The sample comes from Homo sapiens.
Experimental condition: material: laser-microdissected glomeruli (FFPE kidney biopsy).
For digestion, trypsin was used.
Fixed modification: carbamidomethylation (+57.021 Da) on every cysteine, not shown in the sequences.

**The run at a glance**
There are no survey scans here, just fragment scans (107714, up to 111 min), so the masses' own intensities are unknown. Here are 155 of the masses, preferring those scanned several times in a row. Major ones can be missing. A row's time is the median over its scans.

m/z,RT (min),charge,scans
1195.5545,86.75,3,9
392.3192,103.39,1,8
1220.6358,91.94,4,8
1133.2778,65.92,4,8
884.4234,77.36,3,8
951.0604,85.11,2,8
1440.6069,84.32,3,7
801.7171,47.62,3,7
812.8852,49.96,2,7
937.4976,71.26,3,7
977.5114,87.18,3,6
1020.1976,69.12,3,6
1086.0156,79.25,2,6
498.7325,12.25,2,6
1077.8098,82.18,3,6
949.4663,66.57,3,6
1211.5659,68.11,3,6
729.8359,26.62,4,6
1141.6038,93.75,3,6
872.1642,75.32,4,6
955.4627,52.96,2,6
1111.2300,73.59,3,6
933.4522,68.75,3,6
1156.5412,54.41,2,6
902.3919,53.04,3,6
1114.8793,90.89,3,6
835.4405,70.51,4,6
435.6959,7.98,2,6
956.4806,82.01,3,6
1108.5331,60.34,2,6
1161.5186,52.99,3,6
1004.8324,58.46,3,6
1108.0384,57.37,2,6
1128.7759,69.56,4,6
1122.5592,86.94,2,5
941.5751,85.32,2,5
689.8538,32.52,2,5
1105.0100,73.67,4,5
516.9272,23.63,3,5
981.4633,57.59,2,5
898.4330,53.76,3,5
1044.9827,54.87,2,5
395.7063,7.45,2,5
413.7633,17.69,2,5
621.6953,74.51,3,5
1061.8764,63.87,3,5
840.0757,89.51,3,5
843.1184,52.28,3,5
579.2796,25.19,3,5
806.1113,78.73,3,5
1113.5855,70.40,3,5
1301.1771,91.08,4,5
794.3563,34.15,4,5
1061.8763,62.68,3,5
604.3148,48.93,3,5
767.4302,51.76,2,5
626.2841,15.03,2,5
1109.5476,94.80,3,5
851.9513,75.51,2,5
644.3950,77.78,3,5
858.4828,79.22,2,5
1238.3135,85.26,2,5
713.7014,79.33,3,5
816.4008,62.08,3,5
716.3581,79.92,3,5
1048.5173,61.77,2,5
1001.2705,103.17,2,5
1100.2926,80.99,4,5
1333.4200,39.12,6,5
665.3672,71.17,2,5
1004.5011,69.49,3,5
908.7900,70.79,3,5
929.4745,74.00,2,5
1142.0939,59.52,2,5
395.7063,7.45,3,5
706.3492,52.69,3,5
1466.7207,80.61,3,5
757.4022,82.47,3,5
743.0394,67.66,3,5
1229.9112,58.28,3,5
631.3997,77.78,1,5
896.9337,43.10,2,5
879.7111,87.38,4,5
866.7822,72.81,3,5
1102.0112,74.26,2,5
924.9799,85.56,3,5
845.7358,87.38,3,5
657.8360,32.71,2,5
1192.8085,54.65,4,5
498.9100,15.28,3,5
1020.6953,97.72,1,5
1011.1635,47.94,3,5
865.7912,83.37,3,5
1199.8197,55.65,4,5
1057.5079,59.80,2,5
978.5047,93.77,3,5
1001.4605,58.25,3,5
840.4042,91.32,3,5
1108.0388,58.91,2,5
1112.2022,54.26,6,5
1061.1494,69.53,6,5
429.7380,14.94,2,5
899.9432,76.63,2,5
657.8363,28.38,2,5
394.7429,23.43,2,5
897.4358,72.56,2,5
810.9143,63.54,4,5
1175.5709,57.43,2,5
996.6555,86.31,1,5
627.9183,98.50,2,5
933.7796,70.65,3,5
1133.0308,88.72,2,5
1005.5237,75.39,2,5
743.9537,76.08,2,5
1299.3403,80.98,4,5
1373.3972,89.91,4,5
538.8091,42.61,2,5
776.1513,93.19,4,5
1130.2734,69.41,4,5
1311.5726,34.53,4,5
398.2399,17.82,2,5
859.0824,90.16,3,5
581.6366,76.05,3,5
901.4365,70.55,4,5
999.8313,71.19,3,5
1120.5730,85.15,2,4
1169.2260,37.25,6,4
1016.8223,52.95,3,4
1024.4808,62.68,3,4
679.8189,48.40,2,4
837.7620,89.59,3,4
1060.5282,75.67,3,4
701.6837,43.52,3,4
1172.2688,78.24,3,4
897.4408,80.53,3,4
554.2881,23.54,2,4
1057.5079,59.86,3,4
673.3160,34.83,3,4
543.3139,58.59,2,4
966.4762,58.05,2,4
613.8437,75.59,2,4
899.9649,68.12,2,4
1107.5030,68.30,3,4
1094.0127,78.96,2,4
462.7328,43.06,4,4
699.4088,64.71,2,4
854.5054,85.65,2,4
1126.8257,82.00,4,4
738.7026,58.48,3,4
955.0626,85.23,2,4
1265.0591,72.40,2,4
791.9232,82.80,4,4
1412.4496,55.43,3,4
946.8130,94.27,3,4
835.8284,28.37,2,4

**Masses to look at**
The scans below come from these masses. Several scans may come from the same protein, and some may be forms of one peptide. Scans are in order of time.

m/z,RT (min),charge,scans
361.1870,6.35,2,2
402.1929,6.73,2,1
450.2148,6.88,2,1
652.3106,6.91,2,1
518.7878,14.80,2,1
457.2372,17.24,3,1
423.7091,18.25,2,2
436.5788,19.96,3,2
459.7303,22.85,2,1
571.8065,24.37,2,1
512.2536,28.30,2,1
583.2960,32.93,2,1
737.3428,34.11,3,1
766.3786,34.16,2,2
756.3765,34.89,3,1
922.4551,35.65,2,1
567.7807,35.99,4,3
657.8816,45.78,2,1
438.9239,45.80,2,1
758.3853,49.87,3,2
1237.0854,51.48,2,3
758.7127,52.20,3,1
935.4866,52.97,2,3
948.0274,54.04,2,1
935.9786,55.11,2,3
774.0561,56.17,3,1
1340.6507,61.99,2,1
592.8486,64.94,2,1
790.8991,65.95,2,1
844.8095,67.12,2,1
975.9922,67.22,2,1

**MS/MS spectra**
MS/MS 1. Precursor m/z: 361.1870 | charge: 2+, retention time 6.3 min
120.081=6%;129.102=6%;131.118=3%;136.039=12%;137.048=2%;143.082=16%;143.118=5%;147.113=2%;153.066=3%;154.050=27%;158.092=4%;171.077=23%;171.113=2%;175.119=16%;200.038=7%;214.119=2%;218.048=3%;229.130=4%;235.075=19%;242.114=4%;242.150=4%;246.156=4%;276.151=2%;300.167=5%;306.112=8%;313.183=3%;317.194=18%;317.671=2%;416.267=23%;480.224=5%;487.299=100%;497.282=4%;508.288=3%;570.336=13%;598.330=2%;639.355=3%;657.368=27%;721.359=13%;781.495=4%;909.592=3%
Peptide candidates:
1. SM[Oxidation]AVAAR, 0.99
From: Myosin-9 (MYH9, P35579) (or a close relative)
Fragment annotation:
mz,ion
143.082,int(AA)
143.118,int(AV-CO)
158.092,y1-NH3
171.077,b2-CH4SO
171.113,int(AV)
175.119,y1
229.130,y2-NH3
235.075,b2
242.114,b3-CH4SO
242.150,int(AVA)
246.156,y2
300.167,y3-NH3
306.112,b3
317.194,y3
317.671,y6^2
416.267,y4
487.299,y5
570.336,y6-CH4SO

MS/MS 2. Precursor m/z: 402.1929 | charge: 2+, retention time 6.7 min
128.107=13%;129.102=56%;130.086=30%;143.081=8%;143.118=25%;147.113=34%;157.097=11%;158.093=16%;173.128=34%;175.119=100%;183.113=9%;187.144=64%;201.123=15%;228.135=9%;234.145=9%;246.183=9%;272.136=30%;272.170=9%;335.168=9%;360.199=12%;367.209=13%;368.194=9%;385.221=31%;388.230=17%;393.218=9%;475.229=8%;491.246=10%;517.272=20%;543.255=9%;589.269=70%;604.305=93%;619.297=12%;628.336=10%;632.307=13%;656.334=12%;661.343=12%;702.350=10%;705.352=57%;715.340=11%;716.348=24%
Peptide candidates:
1. SPEEVDK, 0.90
From: Nestin (NES, P48681)
Fragment annotation:
mz,ion
129.102,y1-H2O
130.086,y1-NH3
147.113,y1
157.097,a2
619.297,y5
716.348,y6

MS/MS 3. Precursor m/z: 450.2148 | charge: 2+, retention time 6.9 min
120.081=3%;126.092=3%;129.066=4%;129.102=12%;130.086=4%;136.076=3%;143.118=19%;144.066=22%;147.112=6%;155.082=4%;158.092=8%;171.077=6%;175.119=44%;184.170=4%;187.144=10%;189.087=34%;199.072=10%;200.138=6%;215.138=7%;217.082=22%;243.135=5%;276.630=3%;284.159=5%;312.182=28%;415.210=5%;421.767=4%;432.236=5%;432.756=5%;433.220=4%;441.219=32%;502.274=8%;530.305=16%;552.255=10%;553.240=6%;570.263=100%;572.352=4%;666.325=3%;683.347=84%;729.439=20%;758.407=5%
Peptide candidates:
1. DTIEEHR, 0.99
From: Tryptophan--tRNA ligase, cytoplasmic (WARS1, P23381)
Fragment annotation:
mz,ion
158.092,y1-NH3
175.119,y1
187.144,int(TI-CO)
189.087,a2
199.072,b2-H2O
215.138,int(TI)
217.082,b2
243.135,int(IE)
276.630,y4-H2O^2
312.182,y2
441.219,y3
552.255,y4-H2O
553.240,y4-NH3
570.263,y4
666.325,y5-NH3
683.347,y5

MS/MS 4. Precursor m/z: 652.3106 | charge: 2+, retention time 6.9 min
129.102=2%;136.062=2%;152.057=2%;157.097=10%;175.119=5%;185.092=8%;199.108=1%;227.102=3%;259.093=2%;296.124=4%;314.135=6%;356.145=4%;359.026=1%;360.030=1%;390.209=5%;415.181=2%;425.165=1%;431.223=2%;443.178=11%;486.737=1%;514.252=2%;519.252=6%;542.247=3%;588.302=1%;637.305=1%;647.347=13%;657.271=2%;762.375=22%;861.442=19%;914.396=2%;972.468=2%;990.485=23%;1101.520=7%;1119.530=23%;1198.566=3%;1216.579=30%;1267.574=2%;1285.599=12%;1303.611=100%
Compared with scan 2, this peptide measures about 500.24 Da heavier. Moved by the same mass: scan 2's y1 to 647.347 (y5 here), y5 to 1119.530 (y9 here), y6 to 1216.579 (y10 here).
Peptide candidates:
1. SPEEVDKESQR, 0.99
From: Nestin (NES, P48681)
Fragment annotation:
mz,ion
157.097,a2
175.119,y1
185.092,b2
199.108,int(PE-CO)
227.102,int(PE)
259.093,int(EE)
296.124,b3-H2O
314.135,b3
356.145,int(PEE)
390.209,y3
415.181,a4
425.165,b4-H2O
431.223,y7^2
443.178,b4
486.737,y8-H2O^2
514.252,a5
519.252,y4
542.247,b5
647.347,y5
657.271,b6
762.375,y6
861.442,y7
972.468,y8-H2O
990.485,y8
1101.520,y9-H2O
1119.530,y9
1198.566,y10-H2O
1216.579,y10
1303.611,precursor

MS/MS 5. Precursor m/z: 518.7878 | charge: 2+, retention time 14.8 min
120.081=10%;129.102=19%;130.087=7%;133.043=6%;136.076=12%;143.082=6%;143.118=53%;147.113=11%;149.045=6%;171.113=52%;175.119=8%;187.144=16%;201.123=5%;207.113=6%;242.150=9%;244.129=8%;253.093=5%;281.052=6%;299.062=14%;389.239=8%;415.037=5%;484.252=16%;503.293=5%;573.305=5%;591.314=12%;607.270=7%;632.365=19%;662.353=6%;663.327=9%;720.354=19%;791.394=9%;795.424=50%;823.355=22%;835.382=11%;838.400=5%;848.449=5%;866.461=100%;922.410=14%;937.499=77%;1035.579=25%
Peptide candidates:
1. VAAYDKLEK, 0.99
From: Myosin-9 (MYH9, P35579)
Fragment annotation:
mz,ion
129.102,y1-H2O
130.087,y1-NH3
136.076,Y immonium
143.082,int(AA)
143.118,a2
147.113,y1
171.113,b2
242.150,b3
244.129,int(DK)
389.239,y3
632.365,y5
795.424,y6
848.449,y7-H2O
866.461,y7
937.499,y8

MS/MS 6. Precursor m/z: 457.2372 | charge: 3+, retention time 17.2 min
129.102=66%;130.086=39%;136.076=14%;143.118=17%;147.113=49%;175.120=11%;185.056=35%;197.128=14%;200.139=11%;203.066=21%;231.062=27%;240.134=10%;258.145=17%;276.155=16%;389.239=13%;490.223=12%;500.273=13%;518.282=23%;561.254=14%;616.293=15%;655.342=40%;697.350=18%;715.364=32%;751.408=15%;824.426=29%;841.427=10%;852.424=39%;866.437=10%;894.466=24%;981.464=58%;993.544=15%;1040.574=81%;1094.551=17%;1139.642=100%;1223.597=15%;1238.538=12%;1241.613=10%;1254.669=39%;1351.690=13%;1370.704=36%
Peptide candidates:
1. DDVGK[Methyl]SVHELEK, 0.85
From: Myosin-9 (MYH9, P35579)
Fragment annotation:
mz,ion
129.102,y1-H2O
130.086,y1-NH3
147.113,y1
200.139,int(GK[Methyl])
203.066,a2
231.062,b2
258.145,y2-H2O
276.155,y2
389.239,y3
500.273,y4-H2O
518.282,y4
616.293,b6
655.342,y5
697.350,b7-H2O
715.364,b7
824.426,a8
852.424,b8
981.464,b9
1040.574,y9
1094.551,b10
1139.642,y10
1223.597,b11
1254.669,y11

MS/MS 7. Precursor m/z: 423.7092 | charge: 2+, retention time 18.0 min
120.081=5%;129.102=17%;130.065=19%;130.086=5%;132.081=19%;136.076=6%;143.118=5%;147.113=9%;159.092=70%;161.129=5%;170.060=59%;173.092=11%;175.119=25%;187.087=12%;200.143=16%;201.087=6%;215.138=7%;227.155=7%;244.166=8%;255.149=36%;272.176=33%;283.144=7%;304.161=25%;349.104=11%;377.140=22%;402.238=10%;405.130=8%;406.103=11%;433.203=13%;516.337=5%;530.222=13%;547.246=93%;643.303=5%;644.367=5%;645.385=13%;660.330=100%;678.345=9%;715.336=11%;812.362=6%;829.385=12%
Peptide candidates:
1. WIADGQ[Deamidated]R, 0.98
From: tRNA (guanine(10)-N(2))-methyltransferase TRMT11 (TRMT11, Q7Z4G4)
Fragment annotation:
mz,ion
159.092,W immonium
175.119,y1
272.176,a2
304.161,y2
530.222,y5-NH3
547.246,y5
643.303,y6-NH3
660.330,y6

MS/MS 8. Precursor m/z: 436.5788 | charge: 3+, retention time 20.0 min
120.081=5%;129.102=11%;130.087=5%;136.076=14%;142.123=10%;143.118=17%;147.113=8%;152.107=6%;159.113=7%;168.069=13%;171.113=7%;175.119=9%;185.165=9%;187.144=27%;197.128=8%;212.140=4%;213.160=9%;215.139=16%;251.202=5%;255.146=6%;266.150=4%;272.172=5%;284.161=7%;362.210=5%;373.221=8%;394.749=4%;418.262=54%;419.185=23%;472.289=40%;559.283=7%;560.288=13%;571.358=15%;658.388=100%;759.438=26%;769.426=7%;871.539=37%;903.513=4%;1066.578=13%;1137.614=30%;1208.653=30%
Compared with scan 5, the neutral mass is about 271.15 Da heavier. Shared peaks include that scan's b2 and y1. Moved by the same mass: that scan's y5 to 903.513 (y7 here), y6 to 1066.578 (y8 here), y7 to 1137.614 (y9 here), y8 to 1208.653 (y10 here).
Peptide candidates:
1. VAAYDKLEK[Acetyl]TK, 0.85
From: Myosin-9 (MYH9, P35579)
Fragment annotation:
mz,ion
129.102,y1-H2O
130.087,y1-NH3
136.076,Y immonium
143.118,a2
147.113,y1
171.113,b2
394.749,y6^2
418.262,y3
903.513,y7
1066.578,y8
1137.614,y9
1208.653,y10

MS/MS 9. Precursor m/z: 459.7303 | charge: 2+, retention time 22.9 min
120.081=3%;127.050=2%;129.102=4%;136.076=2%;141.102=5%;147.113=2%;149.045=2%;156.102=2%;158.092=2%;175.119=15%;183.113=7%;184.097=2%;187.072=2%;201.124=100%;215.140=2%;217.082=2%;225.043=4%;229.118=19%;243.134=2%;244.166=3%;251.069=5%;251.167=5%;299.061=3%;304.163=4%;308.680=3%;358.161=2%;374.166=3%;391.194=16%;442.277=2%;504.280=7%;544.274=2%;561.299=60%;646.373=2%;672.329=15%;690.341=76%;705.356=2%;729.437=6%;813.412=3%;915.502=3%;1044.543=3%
Peptide candidates:
1. DLEGLSQ[Deamidated]R, 0.99
From: Myosin-9 (MYH9, P35579)
Fragment annotation:
mz,ion
158.092,y1-NH3
175.119,y1
187.072,int(EG)
201.124,a2
215.140,int(LE-CO)
217.082,int(SQ[Deamidated])
229.118,b2
243.134,int(LE)
304.163,y2
358.161,b3
374.166,y3-NH3
391.194,y3
504.280,y4
544.274,y5-NH3
561.299,y5
672.329,y6-H2O
690.341,y6

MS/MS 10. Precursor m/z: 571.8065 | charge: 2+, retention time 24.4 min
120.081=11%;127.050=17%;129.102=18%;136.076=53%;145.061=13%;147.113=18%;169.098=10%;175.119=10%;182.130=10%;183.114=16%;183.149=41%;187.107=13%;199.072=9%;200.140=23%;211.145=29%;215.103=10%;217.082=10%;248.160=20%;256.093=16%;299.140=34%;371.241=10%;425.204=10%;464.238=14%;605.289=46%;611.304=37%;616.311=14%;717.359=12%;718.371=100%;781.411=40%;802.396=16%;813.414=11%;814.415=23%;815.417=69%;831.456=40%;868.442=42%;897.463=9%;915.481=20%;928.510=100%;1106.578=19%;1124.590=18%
Peptide candidates:
1. VDPLLSQQDK, 0.99
From: Thrombospondin type-1 domain-containing protein 7A (THSD7A, Q9UPZ6)
Fragment annotation:
mz,ion
129.102,y1-H2O
147.113,y1
187.107,a2
215.103,b2
605.289,y5
718.371,y6
831.456,y7
928.510,y8

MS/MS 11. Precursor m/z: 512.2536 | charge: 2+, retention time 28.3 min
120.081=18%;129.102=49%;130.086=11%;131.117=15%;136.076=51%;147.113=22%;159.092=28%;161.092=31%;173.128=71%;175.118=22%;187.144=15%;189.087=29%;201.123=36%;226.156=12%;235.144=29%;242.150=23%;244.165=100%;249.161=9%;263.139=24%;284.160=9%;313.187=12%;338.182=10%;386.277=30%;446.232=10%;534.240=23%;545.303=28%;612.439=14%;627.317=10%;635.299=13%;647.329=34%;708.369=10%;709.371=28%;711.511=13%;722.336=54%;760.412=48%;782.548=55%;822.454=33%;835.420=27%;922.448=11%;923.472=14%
Peptide candidates:
1. TSLSFQ[Deamidated]DPK, 0.95
From: Nestin (NES, P48681)
Fragment annotation:
mz,ion
120.081,F immonium
129.102,y1-H2O
130.086,y1-NH3
147.113,y1
161.092,a2
189.087,b2
226.156,y2-H2O
244.165,y2
284.160,b3-H2O
635.299,y5
722.336,y6
835.420,y7
922.448,y8

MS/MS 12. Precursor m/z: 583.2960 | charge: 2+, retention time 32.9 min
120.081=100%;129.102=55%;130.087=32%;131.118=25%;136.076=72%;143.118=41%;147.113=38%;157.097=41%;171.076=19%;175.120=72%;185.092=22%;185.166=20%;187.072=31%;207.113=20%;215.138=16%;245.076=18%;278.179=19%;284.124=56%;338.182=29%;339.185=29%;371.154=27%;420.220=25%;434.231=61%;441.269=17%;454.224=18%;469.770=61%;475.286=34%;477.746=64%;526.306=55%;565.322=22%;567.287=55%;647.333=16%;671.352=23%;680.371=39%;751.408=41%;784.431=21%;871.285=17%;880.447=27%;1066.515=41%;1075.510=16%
Peptide candidates:
1. VGEEALFTSGR, 0.99
From: Cingulin-like protein 1 (CGNL1, Q0VF96)
Fragment annotation:
mz,ion
120.081,F immonium
129.102,a2
157.097,b2
175.120,y1
420.220,y4
567.287,y5
680.371,y6
751.408,y7
880.447,y8
1066.515,y10

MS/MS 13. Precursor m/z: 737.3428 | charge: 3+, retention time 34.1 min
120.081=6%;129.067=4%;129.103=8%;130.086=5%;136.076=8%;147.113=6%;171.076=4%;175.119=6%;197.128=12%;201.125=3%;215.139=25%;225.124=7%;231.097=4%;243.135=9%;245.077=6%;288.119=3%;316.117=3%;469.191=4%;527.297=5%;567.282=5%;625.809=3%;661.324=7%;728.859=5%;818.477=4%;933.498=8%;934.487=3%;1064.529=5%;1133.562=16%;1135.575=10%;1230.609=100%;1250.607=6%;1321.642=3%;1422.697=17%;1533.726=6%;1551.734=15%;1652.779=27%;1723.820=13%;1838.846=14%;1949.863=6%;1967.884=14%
Peptide candidates:
1. ELEDATETADAMN[Deamidated]REVSSLK, 0.98
From: Myosin-9 (MYH9, P35579)
Fragment annotation:
mz,ion
129.103,y1-H2O
130.086,y1-NH3
147.113,y1
201.125,int(SL)
215.139,a2
225.124,b2-H2O
231.097,int(TE)
243.135,b2
245.077,int(ED)
288.119,int(DAT)
316.117,int(EDA)
469.191,b4-H2O
625.809,y11^2
661.324,y12^2
818.477,y7
933.498,y8
1064.529,y9
1135.575,y10
1250.607,y11
1321.642,y12
1422.697,y13
1533.726,y14-H2O
1551.734,y14
1652.779,y15
1723.820,y16
1838.846,y17
1949.863,y18-H2O
1967.884,y18

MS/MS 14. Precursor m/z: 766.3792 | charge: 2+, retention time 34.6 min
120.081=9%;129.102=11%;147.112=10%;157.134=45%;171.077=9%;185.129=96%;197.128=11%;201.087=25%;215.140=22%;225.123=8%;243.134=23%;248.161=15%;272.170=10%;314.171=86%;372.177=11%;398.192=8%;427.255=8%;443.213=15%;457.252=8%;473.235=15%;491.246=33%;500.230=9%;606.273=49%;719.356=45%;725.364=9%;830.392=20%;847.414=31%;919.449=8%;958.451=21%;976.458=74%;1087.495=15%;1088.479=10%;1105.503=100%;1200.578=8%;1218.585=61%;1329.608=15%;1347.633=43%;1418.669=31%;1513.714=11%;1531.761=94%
Peptide candidates:
1. IAQ[Deamidated]LEEQLDNETK, 0.99
From: Myosin-9 (MYH9, P35579)
Fragment annotation:
mz,ion
129.102,y1-H2O
147.112,y1
157.134,a2
185.129,b2
201.087,int(AQ[Deamidated])
215.140,int(Q[Deamidated]L-CO)
243.134,int(Q[Deamidated]L)
248.161,y2
314.171,b3
372.177,int(Q[Deamidated]LE)
427.255,b4
443.213,int(AQ[Deamidated]LE)
473.235,y4-H2O
491.246,y4
606.273,y5
719.356,y6
830.392,y7-NH3
847.414,y7
958.451,y8-H2O
976.458,y8
1087.495,y9-H2O
1088.479,y9-NH3
1105.503,y9
1200.578,y10-H2O
1218.585,y10
1329.608,y11-H2O
1347.633,y11
1418.669,y12

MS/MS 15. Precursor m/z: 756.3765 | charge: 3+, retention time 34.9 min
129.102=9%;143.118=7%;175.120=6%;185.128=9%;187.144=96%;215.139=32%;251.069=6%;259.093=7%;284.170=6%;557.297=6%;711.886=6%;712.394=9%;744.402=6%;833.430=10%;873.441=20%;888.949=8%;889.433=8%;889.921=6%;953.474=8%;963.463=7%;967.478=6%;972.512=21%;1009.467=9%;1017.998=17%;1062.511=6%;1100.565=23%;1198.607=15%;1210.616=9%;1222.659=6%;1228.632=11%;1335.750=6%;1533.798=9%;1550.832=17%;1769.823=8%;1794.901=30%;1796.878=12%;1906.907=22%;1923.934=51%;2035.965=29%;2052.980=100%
Peptide candidates:
1. TLEEEDQSIVRPLETENHK, 0.99
From: Nestin (NES, P48681)
Fragment annotation:
mz,ion
129.102,y1-H2O
187.144,a2
215.139,b2
259.093,int(EE)
284.170,y2
711.886,y12^2
712.394,y12^2 isotope
833.430,y14^2
888.949,y15-H2O^2
889.433,y15-NH3^2
953.474,y16-H2O^2
967.478,y8
1017.998,y17-H2O^2
1222.659,y10
1335.750,y11
1533.798,y13-NH3
1550.832,y13
1794.901,y15
1906.907,y16-NH3
1923.934,y16
2035.965,y17-NH3
2052.980,y17
Probable co-eluting peptide: LAVQQVEEAQQLR, 2+, precursor 756.41. Ions: y1 175.120, b2 185.128, y6 744.402, y7 873.441, y8 972.512, y9 1100.565, y10 1228.632

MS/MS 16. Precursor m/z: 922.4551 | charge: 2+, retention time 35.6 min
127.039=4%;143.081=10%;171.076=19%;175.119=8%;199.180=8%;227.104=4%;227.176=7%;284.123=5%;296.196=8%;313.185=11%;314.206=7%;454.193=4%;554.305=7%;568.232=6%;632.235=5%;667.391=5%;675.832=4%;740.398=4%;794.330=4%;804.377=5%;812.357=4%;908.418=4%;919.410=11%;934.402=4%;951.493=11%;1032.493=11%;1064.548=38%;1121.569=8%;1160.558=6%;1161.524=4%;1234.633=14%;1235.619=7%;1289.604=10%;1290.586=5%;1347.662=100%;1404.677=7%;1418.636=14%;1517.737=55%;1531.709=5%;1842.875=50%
Peptide candidates:
1. IAQLEEQLDNETK[Formyl]ER, 0.80
2. IAQLEEQLDNET[Formyl]KER, 0.10
Positional isomers that this scan does not fully resolve.
From: Myosin-9 (MYH9, P35579)
Fragment annotation, taking the likeliest candidate:
mz,ion
175.119,y1
313.185,b3
804.377,y6
919.410,y7
1032.493,y8
1160.558,y9
1289.604,y10
1418.636,y11
1531.709,y12

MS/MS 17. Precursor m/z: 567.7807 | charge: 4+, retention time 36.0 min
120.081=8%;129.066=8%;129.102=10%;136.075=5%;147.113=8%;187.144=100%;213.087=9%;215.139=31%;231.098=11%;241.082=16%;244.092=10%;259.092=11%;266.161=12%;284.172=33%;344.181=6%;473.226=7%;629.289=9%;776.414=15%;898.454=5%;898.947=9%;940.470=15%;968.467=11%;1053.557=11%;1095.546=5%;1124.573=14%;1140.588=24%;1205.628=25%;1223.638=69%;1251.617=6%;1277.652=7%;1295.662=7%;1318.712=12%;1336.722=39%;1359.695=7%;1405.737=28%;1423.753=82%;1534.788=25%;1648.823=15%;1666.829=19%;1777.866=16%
Against scan 15, the neutral mass is about 0.99 Da heavier. Recurring here: that scan's b2 and y2. Shifted by that mass: scan 15's y8 to 968.467, y10 to 1223.638, y11 to 1336.722.
Peptide candidates:
1. TLEEEDQSIVRPLETEN[Deamidated]HK, 0.95
From: Nestin (NES, P48681)
Fragment annotation:
mz,ion
129.102,y1-H2O
147.113,y1
187.144,a2
213.087,int(ET-H2O)
215.139,b2
231.098,int(ET)
241.082,int(EE-H2O)
244.092,int(DQ)
259.092,int(EE)
266.161,y2-H2O
284.172,y2
344.181,b3
473.226,b4
629.289,y5
776.414,y13^2
968.467,y8
1124.573,y9
1205.628,y10-H2O
1223.638,y10
1318.712,y11-H2O
1336.722,y11
1405.737,y12-H2O
1423.753,y12
1534.788,y13-NH3
1648.823,y14-H2O
1666.829,y14
1777.866,y15-H2O

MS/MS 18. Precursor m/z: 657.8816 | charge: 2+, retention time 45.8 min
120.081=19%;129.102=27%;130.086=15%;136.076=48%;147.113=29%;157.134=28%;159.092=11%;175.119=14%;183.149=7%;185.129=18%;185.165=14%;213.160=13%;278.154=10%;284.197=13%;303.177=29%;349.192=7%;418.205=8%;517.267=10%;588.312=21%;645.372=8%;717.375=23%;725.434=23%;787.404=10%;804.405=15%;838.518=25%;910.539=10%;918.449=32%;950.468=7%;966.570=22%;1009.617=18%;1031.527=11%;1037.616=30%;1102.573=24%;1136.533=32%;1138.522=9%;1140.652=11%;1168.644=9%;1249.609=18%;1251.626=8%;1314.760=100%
Peptide candidates:
1. LRLEVNLQAMK, 0.99
From: Myosin-9 (MYH9, P35579)
Fragment annotation:
mz,ion
129.102,y1-H2O
130.086,y1-NH3
147.113,y1
278.154,y2
349.192,y3
725.434,b6
838.518,b7
966.570,b8
1009.617,a9
1037.616,b9
1140.652,a10
1168.644,b10
1314.760,precursor
Probable co-eluting peptide: LASTLVHLGEYQAAVDGAR, 3+, precursor 657.68. Ions: y1 175.119, b2 185.129, y3 303.177, y4 418.205, y6 588.312, y8 787.404, y9 950.468, y11 1136.533

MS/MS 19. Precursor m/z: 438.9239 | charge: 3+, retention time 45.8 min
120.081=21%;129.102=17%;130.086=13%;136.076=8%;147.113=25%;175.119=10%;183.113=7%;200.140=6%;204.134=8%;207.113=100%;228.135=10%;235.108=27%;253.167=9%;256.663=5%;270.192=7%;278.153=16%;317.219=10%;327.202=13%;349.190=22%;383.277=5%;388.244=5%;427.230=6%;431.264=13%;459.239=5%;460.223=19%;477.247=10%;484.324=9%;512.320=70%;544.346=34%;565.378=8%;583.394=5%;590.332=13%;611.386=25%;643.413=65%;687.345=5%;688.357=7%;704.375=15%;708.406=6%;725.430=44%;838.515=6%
The same neutral mass as scan 18, in a different charge state and at about the same time. The peaks in common include scan 18's b6, b7, y1, y2 and y3.
Peptide candidates:
1. LRLEVNLQAMK, 0.99
From: Myosin-9 (MYH9, P35579)
Fragment annotation:
mz,ion
129.102,y1-H2O
130.086,y1-NH3
147.113,y1
200.140,int(NL-CO)
228.135,int(NL)
253.167,b2-NH3
256.663,b4^2
270.192,b2
278.153,y2
327.202,int(VNL)
349.190,y3
383.277,b3
427.230,int(NLQA)
459.239,y4-H2O
460.223,y4-NH3
477.247,y4
484.324,a4
512.320,b4
583.394,a5
590.332,y5
611.386,b5
687.345,y6-NH3
704.375,y6
708.406,b6-NH3
725.430,b6
838.515,b7
Probable co-eluting peptide: SFVLNLGK, 2+, precursor 439.26. Ions: y2 204.134, b2 235.108, y3 317.219, y4 431.264, y5 544.346, y6 643.413

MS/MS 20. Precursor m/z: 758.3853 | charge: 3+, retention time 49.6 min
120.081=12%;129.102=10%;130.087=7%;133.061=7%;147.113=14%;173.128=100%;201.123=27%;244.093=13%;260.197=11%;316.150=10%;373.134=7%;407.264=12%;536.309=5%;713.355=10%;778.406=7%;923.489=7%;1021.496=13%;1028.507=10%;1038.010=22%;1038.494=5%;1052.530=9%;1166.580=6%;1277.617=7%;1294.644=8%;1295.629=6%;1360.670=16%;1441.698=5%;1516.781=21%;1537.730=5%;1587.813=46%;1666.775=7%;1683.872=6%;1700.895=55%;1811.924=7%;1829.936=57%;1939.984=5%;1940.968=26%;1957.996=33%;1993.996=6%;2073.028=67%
Peptide candidates:
1. SLDQEIARPLENENQEFLK, 0.99
From: Nestin (NES, P48681)
Fragment annotation:
mz,ion
120.081,F immonium
129.102,y1-H2O
130.087,y1-NH3
147.113,y1
173.128,a2
201.123,b2
244.093,int(DQ)
260.197,y2
316.150,b3
373.134,int(DQE)
407.264,y3
536.309,y4
778.406,y6
1021.496,y8
1028.507,y17-NH3^2
1360.670,y11
1516.781,y12
1587.813,y13
1683.872,y14-NH3
1700.895,y14
1811.924,y15-H2O
1829.936,y15
1939.984,y16-H2O
1940.968,y16-NH3
1957.996,y16
2073.028,y17

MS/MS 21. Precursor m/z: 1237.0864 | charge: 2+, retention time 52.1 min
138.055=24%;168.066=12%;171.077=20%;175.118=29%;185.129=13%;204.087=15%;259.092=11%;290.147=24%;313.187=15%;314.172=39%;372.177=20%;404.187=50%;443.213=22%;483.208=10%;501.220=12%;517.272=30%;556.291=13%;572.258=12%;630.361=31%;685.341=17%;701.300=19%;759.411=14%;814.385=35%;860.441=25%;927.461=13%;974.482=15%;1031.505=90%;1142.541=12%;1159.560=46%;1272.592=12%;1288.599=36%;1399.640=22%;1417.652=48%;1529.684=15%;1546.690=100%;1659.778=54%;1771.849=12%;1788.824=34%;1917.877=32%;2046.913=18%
Peptide candidates:
1. IAQ[Deamidated]LEEELEEEQGNTELINDR, 0.98
From: Myosin-9 (MYH9, P35579)
Fragment annotation:
mz,ion
175.118,y1
185.129,b2
259.092,int(EE)
290.147,y2
314.172,b3
372.177,int(Q[Deamidated]LE)
404.187,y3
443.213,int(AQ[Deamidated]LE)
501.220,int(Q[Deamidated]LEE)
517.272,y4
556.291,b5
630.361,y5
685.341,b6
759.411,y6
814.385,b7
860.441,y7
927.461,b8
974.482,y8
1031.505,y9
1142.541,y10-NH3
1159.560,y10
1288.599,y11
1399.640,y12-H2O
1417.652,y12
1529.684,y13-NH3
1546.690,y13
1659.778,y14
1788.824,y15
1917.877,y16
2046.913,y17

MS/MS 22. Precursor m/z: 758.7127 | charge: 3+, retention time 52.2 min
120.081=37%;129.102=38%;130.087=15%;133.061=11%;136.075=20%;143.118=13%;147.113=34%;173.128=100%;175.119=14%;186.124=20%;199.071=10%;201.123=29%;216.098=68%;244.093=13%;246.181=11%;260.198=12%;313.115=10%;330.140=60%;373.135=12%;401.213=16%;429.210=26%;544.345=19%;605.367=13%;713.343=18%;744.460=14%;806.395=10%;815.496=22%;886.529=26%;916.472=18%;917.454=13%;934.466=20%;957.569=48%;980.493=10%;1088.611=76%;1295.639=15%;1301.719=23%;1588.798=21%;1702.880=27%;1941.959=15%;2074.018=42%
Peptide candidates:
1. SLDQEIARPLEN[Deamidated]ENQEFLK, 0.15
2. SLDQEIARPLENEN[Deamidated]QEFLK, 0.15
3. SLDQEIARPLENENQ[Deamidated]EFLK, 0.10
Positional isomers that this scan does not fully resolve.
From: Nestin (NES, P48681), if the peptide is right
Fragment annotation, taking the likeliest candidate:
mz,ion
120.081,F immonium
129.102,y1-H2O
130.087,y1-NH3
147.113,y1
173.128,a2
201.123,b2
260.198,y2
373.135,int(DQE)
1588.798,y13
1941.959,y16-NH3
2074.018,y17

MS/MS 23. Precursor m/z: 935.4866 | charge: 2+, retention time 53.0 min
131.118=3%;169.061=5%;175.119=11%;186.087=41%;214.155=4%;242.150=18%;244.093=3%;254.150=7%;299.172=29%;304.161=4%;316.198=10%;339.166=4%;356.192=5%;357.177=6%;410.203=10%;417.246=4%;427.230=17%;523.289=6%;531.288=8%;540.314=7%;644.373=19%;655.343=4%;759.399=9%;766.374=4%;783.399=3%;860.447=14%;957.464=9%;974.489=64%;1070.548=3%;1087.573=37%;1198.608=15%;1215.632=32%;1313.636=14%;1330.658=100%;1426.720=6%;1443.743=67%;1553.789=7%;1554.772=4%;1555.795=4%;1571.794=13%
Peptide candidates:
1. ANLQIDQINTDLNLER, 0.99
From: Myosin-9 (MYH9, P35579)
Fragment annotation:
mz,ion
169.061,b2-NH3
175.119,y1
186.087,b2
214.155,int(LQ-CO)
242.150,int(LQ)
244.093,int(DQ)
299.172,b3
304.161,y2
356.192,int(NLQ)
357.177,int(QID)
410.203,b4-NH3
417.246,y3
427.230,b4
523.289,b5-NH3
531.288,y4
540.314,b5
644.373,y5
655.343,b6
759.399,y6
766.374,b7-NH3
783.399,b7
860.447,y7
957.464,y8-NH3
974.489,y8
1070.548,y9-NH3
1087.573,y9
1198.608,y10-NH3
1215.632,y10
1313.636,y11-NH3
1330.658,y11
1426.720,y12-NH3
1443.743,y12
1553.789,y13-H2O
1554.772,y13-NH3
1571.794,y13

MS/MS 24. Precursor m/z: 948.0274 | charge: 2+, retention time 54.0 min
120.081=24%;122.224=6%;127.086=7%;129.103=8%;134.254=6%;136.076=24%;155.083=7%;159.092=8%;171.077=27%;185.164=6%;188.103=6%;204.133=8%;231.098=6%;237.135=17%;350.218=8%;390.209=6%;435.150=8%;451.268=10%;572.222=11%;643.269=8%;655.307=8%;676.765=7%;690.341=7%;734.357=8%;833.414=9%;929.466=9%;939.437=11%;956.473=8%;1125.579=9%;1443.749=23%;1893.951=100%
Peptide candidates:
1. VHLTPEEKTAVNALWGK as its M+2 isotope, 0.45
2. VHLTPEEKTAVN[Deamidated]ALWGK as its M+1 isotope, 0.35
The 1 Da shift has two readings: isotope or deamidation.
From: Hemoglobin subunit delta (HBD, P02042) (or a close relative), if the peptide is right
Fragment annotation, taking the likeliest candidate:
mz,ion
129.103,y1-H2O
159.092,W immonium
204.133,y2
237.135,b2
350.218,b3
390.209,y3
451.268,b4

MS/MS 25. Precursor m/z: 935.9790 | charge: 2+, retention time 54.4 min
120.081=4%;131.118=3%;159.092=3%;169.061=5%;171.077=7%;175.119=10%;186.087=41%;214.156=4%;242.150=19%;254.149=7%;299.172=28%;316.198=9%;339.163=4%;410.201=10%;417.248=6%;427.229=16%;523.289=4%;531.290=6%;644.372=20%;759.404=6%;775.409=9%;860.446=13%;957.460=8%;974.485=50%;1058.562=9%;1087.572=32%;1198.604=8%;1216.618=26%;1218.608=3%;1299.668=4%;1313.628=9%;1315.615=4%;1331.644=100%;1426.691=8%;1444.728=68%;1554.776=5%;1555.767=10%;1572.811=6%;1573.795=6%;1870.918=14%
Compared with scan 23, this peptide measures about 0.98 Da heavier. Recurring here: scan 23's y1, y3, y4, y5, y6, y7, y8 and y9. Moved by the same mass: that scan's y10 to 1216.618, y11 to 1331.644, y12 to 1444.728.
Peptide candidates:
1. ANLQIDQ[Deamidated]INTDLNLER, 0.99
From: Myosin-9 (MYH9, P35579)
Fragment annotation:
mz,ion
169.061,b2-NH3
175.119,y1
186.087,b2
214.156,int(LQ-CO)
242.150,int(LQ)
299.172,b3
410.201,b4-NH3
417.248,y3
427.229,b4
523.289,b5-NH3
531.290,y4
644.372,y5
759.404,y6
860.446,y7
957.460,y8-NH3
974.485,y8
1087.572,y9
1198.604,y10-H2O
1216.618,y10
1313.628,y11-H2O
1331.644,y11
1444.728,y12
1554.776,y13-H2O
1555.767,y13-NH3

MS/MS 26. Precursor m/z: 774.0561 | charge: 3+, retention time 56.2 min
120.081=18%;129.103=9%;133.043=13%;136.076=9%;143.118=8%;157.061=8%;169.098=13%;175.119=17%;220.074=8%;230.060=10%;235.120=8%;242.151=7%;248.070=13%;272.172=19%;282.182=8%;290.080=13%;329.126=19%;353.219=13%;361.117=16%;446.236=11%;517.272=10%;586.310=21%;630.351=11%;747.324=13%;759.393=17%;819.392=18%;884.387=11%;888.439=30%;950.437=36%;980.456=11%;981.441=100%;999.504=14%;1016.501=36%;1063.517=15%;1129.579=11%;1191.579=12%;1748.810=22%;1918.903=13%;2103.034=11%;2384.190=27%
Peptide candidates:
1. LK[Methyl]SM[Oxidation]EAEMIQLQEELAAAER, 0.55
2. LKSM[Oxidation]E[Methyl]AEMIQLQEELAAAER, 0.15
3. LKSM[Oxidation]EAE[Methyl]MIQLQEELAAAER, 0.15
Positional isomers that this scan does not fully resolve.
From: Myosin-9 (MYH9, P35579)
Fragment annotation, taking the likeliest candidate:
mz,ion
175.119,y1
446.236,y4
517.272,y5
630.351,y6
759.393,y7
819.392,b7
888.439,y8
950.437,b8
980.456,y17-H2O^2
1016.501,y9
1063.517,b9
1129.579,y10
1191.579,b10

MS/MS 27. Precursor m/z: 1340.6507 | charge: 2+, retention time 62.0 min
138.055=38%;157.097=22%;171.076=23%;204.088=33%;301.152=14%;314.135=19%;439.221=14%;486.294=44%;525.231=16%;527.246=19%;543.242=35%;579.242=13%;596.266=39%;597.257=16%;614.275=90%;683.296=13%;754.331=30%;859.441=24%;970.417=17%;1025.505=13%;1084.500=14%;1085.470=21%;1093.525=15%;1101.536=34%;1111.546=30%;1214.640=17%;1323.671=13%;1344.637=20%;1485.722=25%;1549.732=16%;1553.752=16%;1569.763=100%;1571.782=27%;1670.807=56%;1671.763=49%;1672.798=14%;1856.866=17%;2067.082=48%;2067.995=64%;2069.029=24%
Peptide candidates:
1. SPETQAPLWTPEEINQGAMNPLEK, 0.90
From: Nestin (NES, P48681)
Fragment annotation:
mz,ion
157.097,a2
301.152,int(TQA)
314.135,b3
486.294,y4
525.231,b5-H2O
527.246,int(PETQA)
543.242,b5
596.266,b6-H2O
597.257,b6-NH3
614.275,b6
859.441,y8
1025.505,y18-NH3^2
1084.500,y10-NH3
1093.525,b10-H2O
1101.536,y10
1111.546,b10
1569.763,y14
1670.807,y15

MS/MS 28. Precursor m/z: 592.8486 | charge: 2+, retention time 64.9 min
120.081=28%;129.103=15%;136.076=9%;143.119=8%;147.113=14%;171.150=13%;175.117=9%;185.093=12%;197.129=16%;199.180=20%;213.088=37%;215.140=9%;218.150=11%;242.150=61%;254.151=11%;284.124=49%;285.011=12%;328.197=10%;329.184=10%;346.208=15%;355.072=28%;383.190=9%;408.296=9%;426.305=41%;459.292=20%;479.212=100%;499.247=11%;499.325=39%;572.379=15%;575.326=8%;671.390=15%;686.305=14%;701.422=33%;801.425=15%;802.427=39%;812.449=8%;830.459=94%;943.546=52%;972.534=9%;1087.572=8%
Peptide candidates:
1. GALIEELLQAK, 0.99
From: Cingulin-like protein 1 (CGNL1, Q0VF96)
Fragment annotation:
mz,ion
129.103,y1-H2O
147.113,y1
218.150,y2
242.150,b3
328.197,y3-H2O
329.184,y3-NH3
346.208,y3
459.292,y4
572.379,y5
701.422,y6
812.449,y7-H2O
830.459,y7
943.546,y8

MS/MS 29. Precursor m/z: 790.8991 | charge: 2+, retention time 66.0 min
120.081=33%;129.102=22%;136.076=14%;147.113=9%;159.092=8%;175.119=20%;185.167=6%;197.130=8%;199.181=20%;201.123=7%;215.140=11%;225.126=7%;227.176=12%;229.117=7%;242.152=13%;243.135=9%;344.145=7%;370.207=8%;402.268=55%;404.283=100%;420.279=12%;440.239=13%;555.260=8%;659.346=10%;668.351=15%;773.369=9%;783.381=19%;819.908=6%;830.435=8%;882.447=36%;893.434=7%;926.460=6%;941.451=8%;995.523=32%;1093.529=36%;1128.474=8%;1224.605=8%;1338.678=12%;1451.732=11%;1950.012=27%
Peptide candidates:
1. ELDDLLVDLDHQR, 0.99
From: Myosin-9 (MYH9, P35579)
Fragment annotation:
mz,ion
175.119,y1
215.140,a2
225.126,b2-H2O
243.135,b2
344.145,int(LDD)
440.239,y3
555.260,y4
668.351,y5
783.381,y6
882.447,y7
995.523,y8
1338.678,y11
1451.732,y12

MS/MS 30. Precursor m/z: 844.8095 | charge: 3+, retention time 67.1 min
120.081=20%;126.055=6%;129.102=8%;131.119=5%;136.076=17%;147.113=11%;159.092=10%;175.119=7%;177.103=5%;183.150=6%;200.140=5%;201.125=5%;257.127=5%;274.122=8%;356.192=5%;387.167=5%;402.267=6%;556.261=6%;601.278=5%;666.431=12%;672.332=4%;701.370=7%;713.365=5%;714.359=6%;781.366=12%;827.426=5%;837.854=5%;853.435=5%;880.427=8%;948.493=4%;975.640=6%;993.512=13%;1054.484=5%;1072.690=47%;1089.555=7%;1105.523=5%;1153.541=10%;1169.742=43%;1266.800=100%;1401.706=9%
Peptide candidates:
1. LCPGGAGGQQQVLPPPPLVPVVPVR, 0.90
From: Angiopoietin-related protein 6 (ANGPTL6, Q8NI99)
Fragment annotation:
mz,ion
175.119,y1
257.127,int(QQ)
274.122,b2
356.192,int(QQV)
556.261,b6
666.431,y6
975.640,y9
1054.484,b11
1072.690,y10
1153.541,b12
1169.742,y11
1266.800,y12

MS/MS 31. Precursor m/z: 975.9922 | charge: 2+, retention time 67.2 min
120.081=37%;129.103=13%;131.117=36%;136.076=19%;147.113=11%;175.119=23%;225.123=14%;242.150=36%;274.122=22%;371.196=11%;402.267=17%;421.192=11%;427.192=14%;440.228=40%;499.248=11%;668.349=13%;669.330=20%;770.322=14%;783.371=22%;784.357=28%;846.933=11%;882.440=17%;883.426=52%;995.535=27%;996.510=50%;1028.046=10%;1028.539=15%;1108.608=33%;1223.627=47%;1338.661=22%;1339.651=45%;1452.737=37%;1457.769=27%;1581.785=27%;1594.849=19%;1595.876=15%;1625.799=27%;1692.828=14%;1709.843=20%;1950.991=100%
Peptide candidates:
1. LQQ[Deamidated]ELDDLLVDLDHQR, 0.45
2. LQQELDDLLVDLDHQ[Deamidated]R, 0.10
Positional isomers that this scan does not fully resolve.
From: Myosin-9 (MYH9, P35579), if the peptide is right
Fragment annotation, taking the likeliest candidate:
mz,ion
175.119,y1
225.123,b2-NH3
242.150,b2
371.196,b3
440.228,y3
668.349,y5
783.371,y6
882.440,y7
995.535,y8
1108.608,y9
1223.627,y10
1338.661,y11
1692.828,y14-NH3
1709.843,y14

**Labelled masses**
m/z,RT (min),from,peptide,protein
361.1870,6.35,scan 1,SM[Oxidation]AVAAR,MYH9 (or a close relative)
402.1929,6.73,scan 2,SPEEVDK,NES
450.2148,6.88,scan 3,DTIEEHR,WARS1
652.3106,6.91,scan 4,SPEEVDKESQR,NES
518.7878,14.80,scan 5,VAAYDKLEK,MYH9
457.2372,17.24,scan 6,DDVGK[Methyl]SVHELEK,MYH9
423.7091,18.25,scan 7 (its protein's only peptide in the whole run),WIADGQ[Deamidated]R,TRMT11 (rests on one peptide)
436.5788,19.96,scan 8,VAAYDKLEK[Acetyl]TK,MYH9
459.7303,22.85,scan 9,DLEGLSQ[Deamidated]R,MYH9
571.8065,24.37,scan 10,VDPLLSQQDK,THSD7A
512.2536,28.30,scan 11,TSLSFQ[Deamidated]DPK,NES
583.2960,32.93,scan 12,VGEEALFTSGR,CGNL1
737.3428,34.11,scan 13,ELEDATETADAMN[Deamidated]REVSSLK,MYH9
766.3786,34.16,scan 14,IAQ[Deamidated]LEEQLDNETK,MYH9
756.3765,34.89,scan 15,TLEEEDQSIVRPLETENHK,NES
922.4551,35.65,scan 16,IAQLEEQLDNETK[Formyl]ER (site uncertain),MYH9
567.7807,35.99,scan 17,TLEEEDQSIVRPLETEN[Deamidated]HK,NES
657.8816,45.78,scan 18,LRLEVNLQAMK,MYH9
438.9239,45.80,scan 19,LRLEVNLQAMK,MYH9
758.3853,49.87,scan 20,SLDQEIARPLENENQEFLK,NES
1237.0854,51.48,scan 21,IAQ[Deamidated]LEEELEEEQGNTELINDR,MYH9
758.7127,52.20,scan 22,SLDQEIARPLEN[Deamidated]ENQEFLK (only a guess),"NES, if the peptide is right"
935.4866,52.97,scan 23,ANLQIDQINTDLNLER,MYH9
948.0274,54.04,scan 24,VHLTPEEKTAVNALWGK as its M+2 isotope (only a guess),"HBD (or a close relative), if the peptide is right"
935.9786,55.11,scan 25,ANLQIDQ[Deamidated]INTDLNLER,MYH9
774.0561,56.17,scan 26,LK[Methyl]SM[Oxidation]EAEMIQLQEELAAAER (site uncertain),MYH9
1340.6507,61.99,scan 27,SPETQAPLWTPEEINQGAMNPLEK,NES
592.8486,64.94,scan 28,GALIEELLQAK,CGNL1
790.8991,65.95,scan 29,ELDDLLVDLDHQR,MYH9
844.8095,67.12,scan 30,LCPGGAGGQQQVLPPPPLVPVVPVR,ANGPTL6
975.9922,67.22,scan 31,LQQ[Deamidated]ELDDLLVDLDHQR (only a guess),"MYH9, if the peptide is right"

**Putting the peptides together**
- Scans 1, 5, 6, 8, 9, 13, 14, 16, 18, 19, 21, 23, 25, 26 and 29: 13 peptides of Myosin-9 (MYH9, P35579). These scans cover residues 1393-1400, 1405-1415, 1421-1433, 1514-1525, 1556-1566, 1606-1612, 1675-1694, 1731-1751, 1755-1770, 1816-1830 and 1899-1918 of its 1960 residues. 1 of the peptides could also come from a close relative. Scan 31 may belong here too.
- Scans 2, 4, 11, 15, 17, 20 and 27: 6 peptides of Nestin (NES, P48681). These scans cover residues 322-330, 724-742, 790-808, 842-865 and 905-915 of its 1621 residues. Scan 22 may belong here too.
- Scans 12 and 28: 2 peptides of Cingulin-like protein 1 (CGNL1, Q0VF96). These scans cover residues 245-255 and 726-736 of its 1302 residues.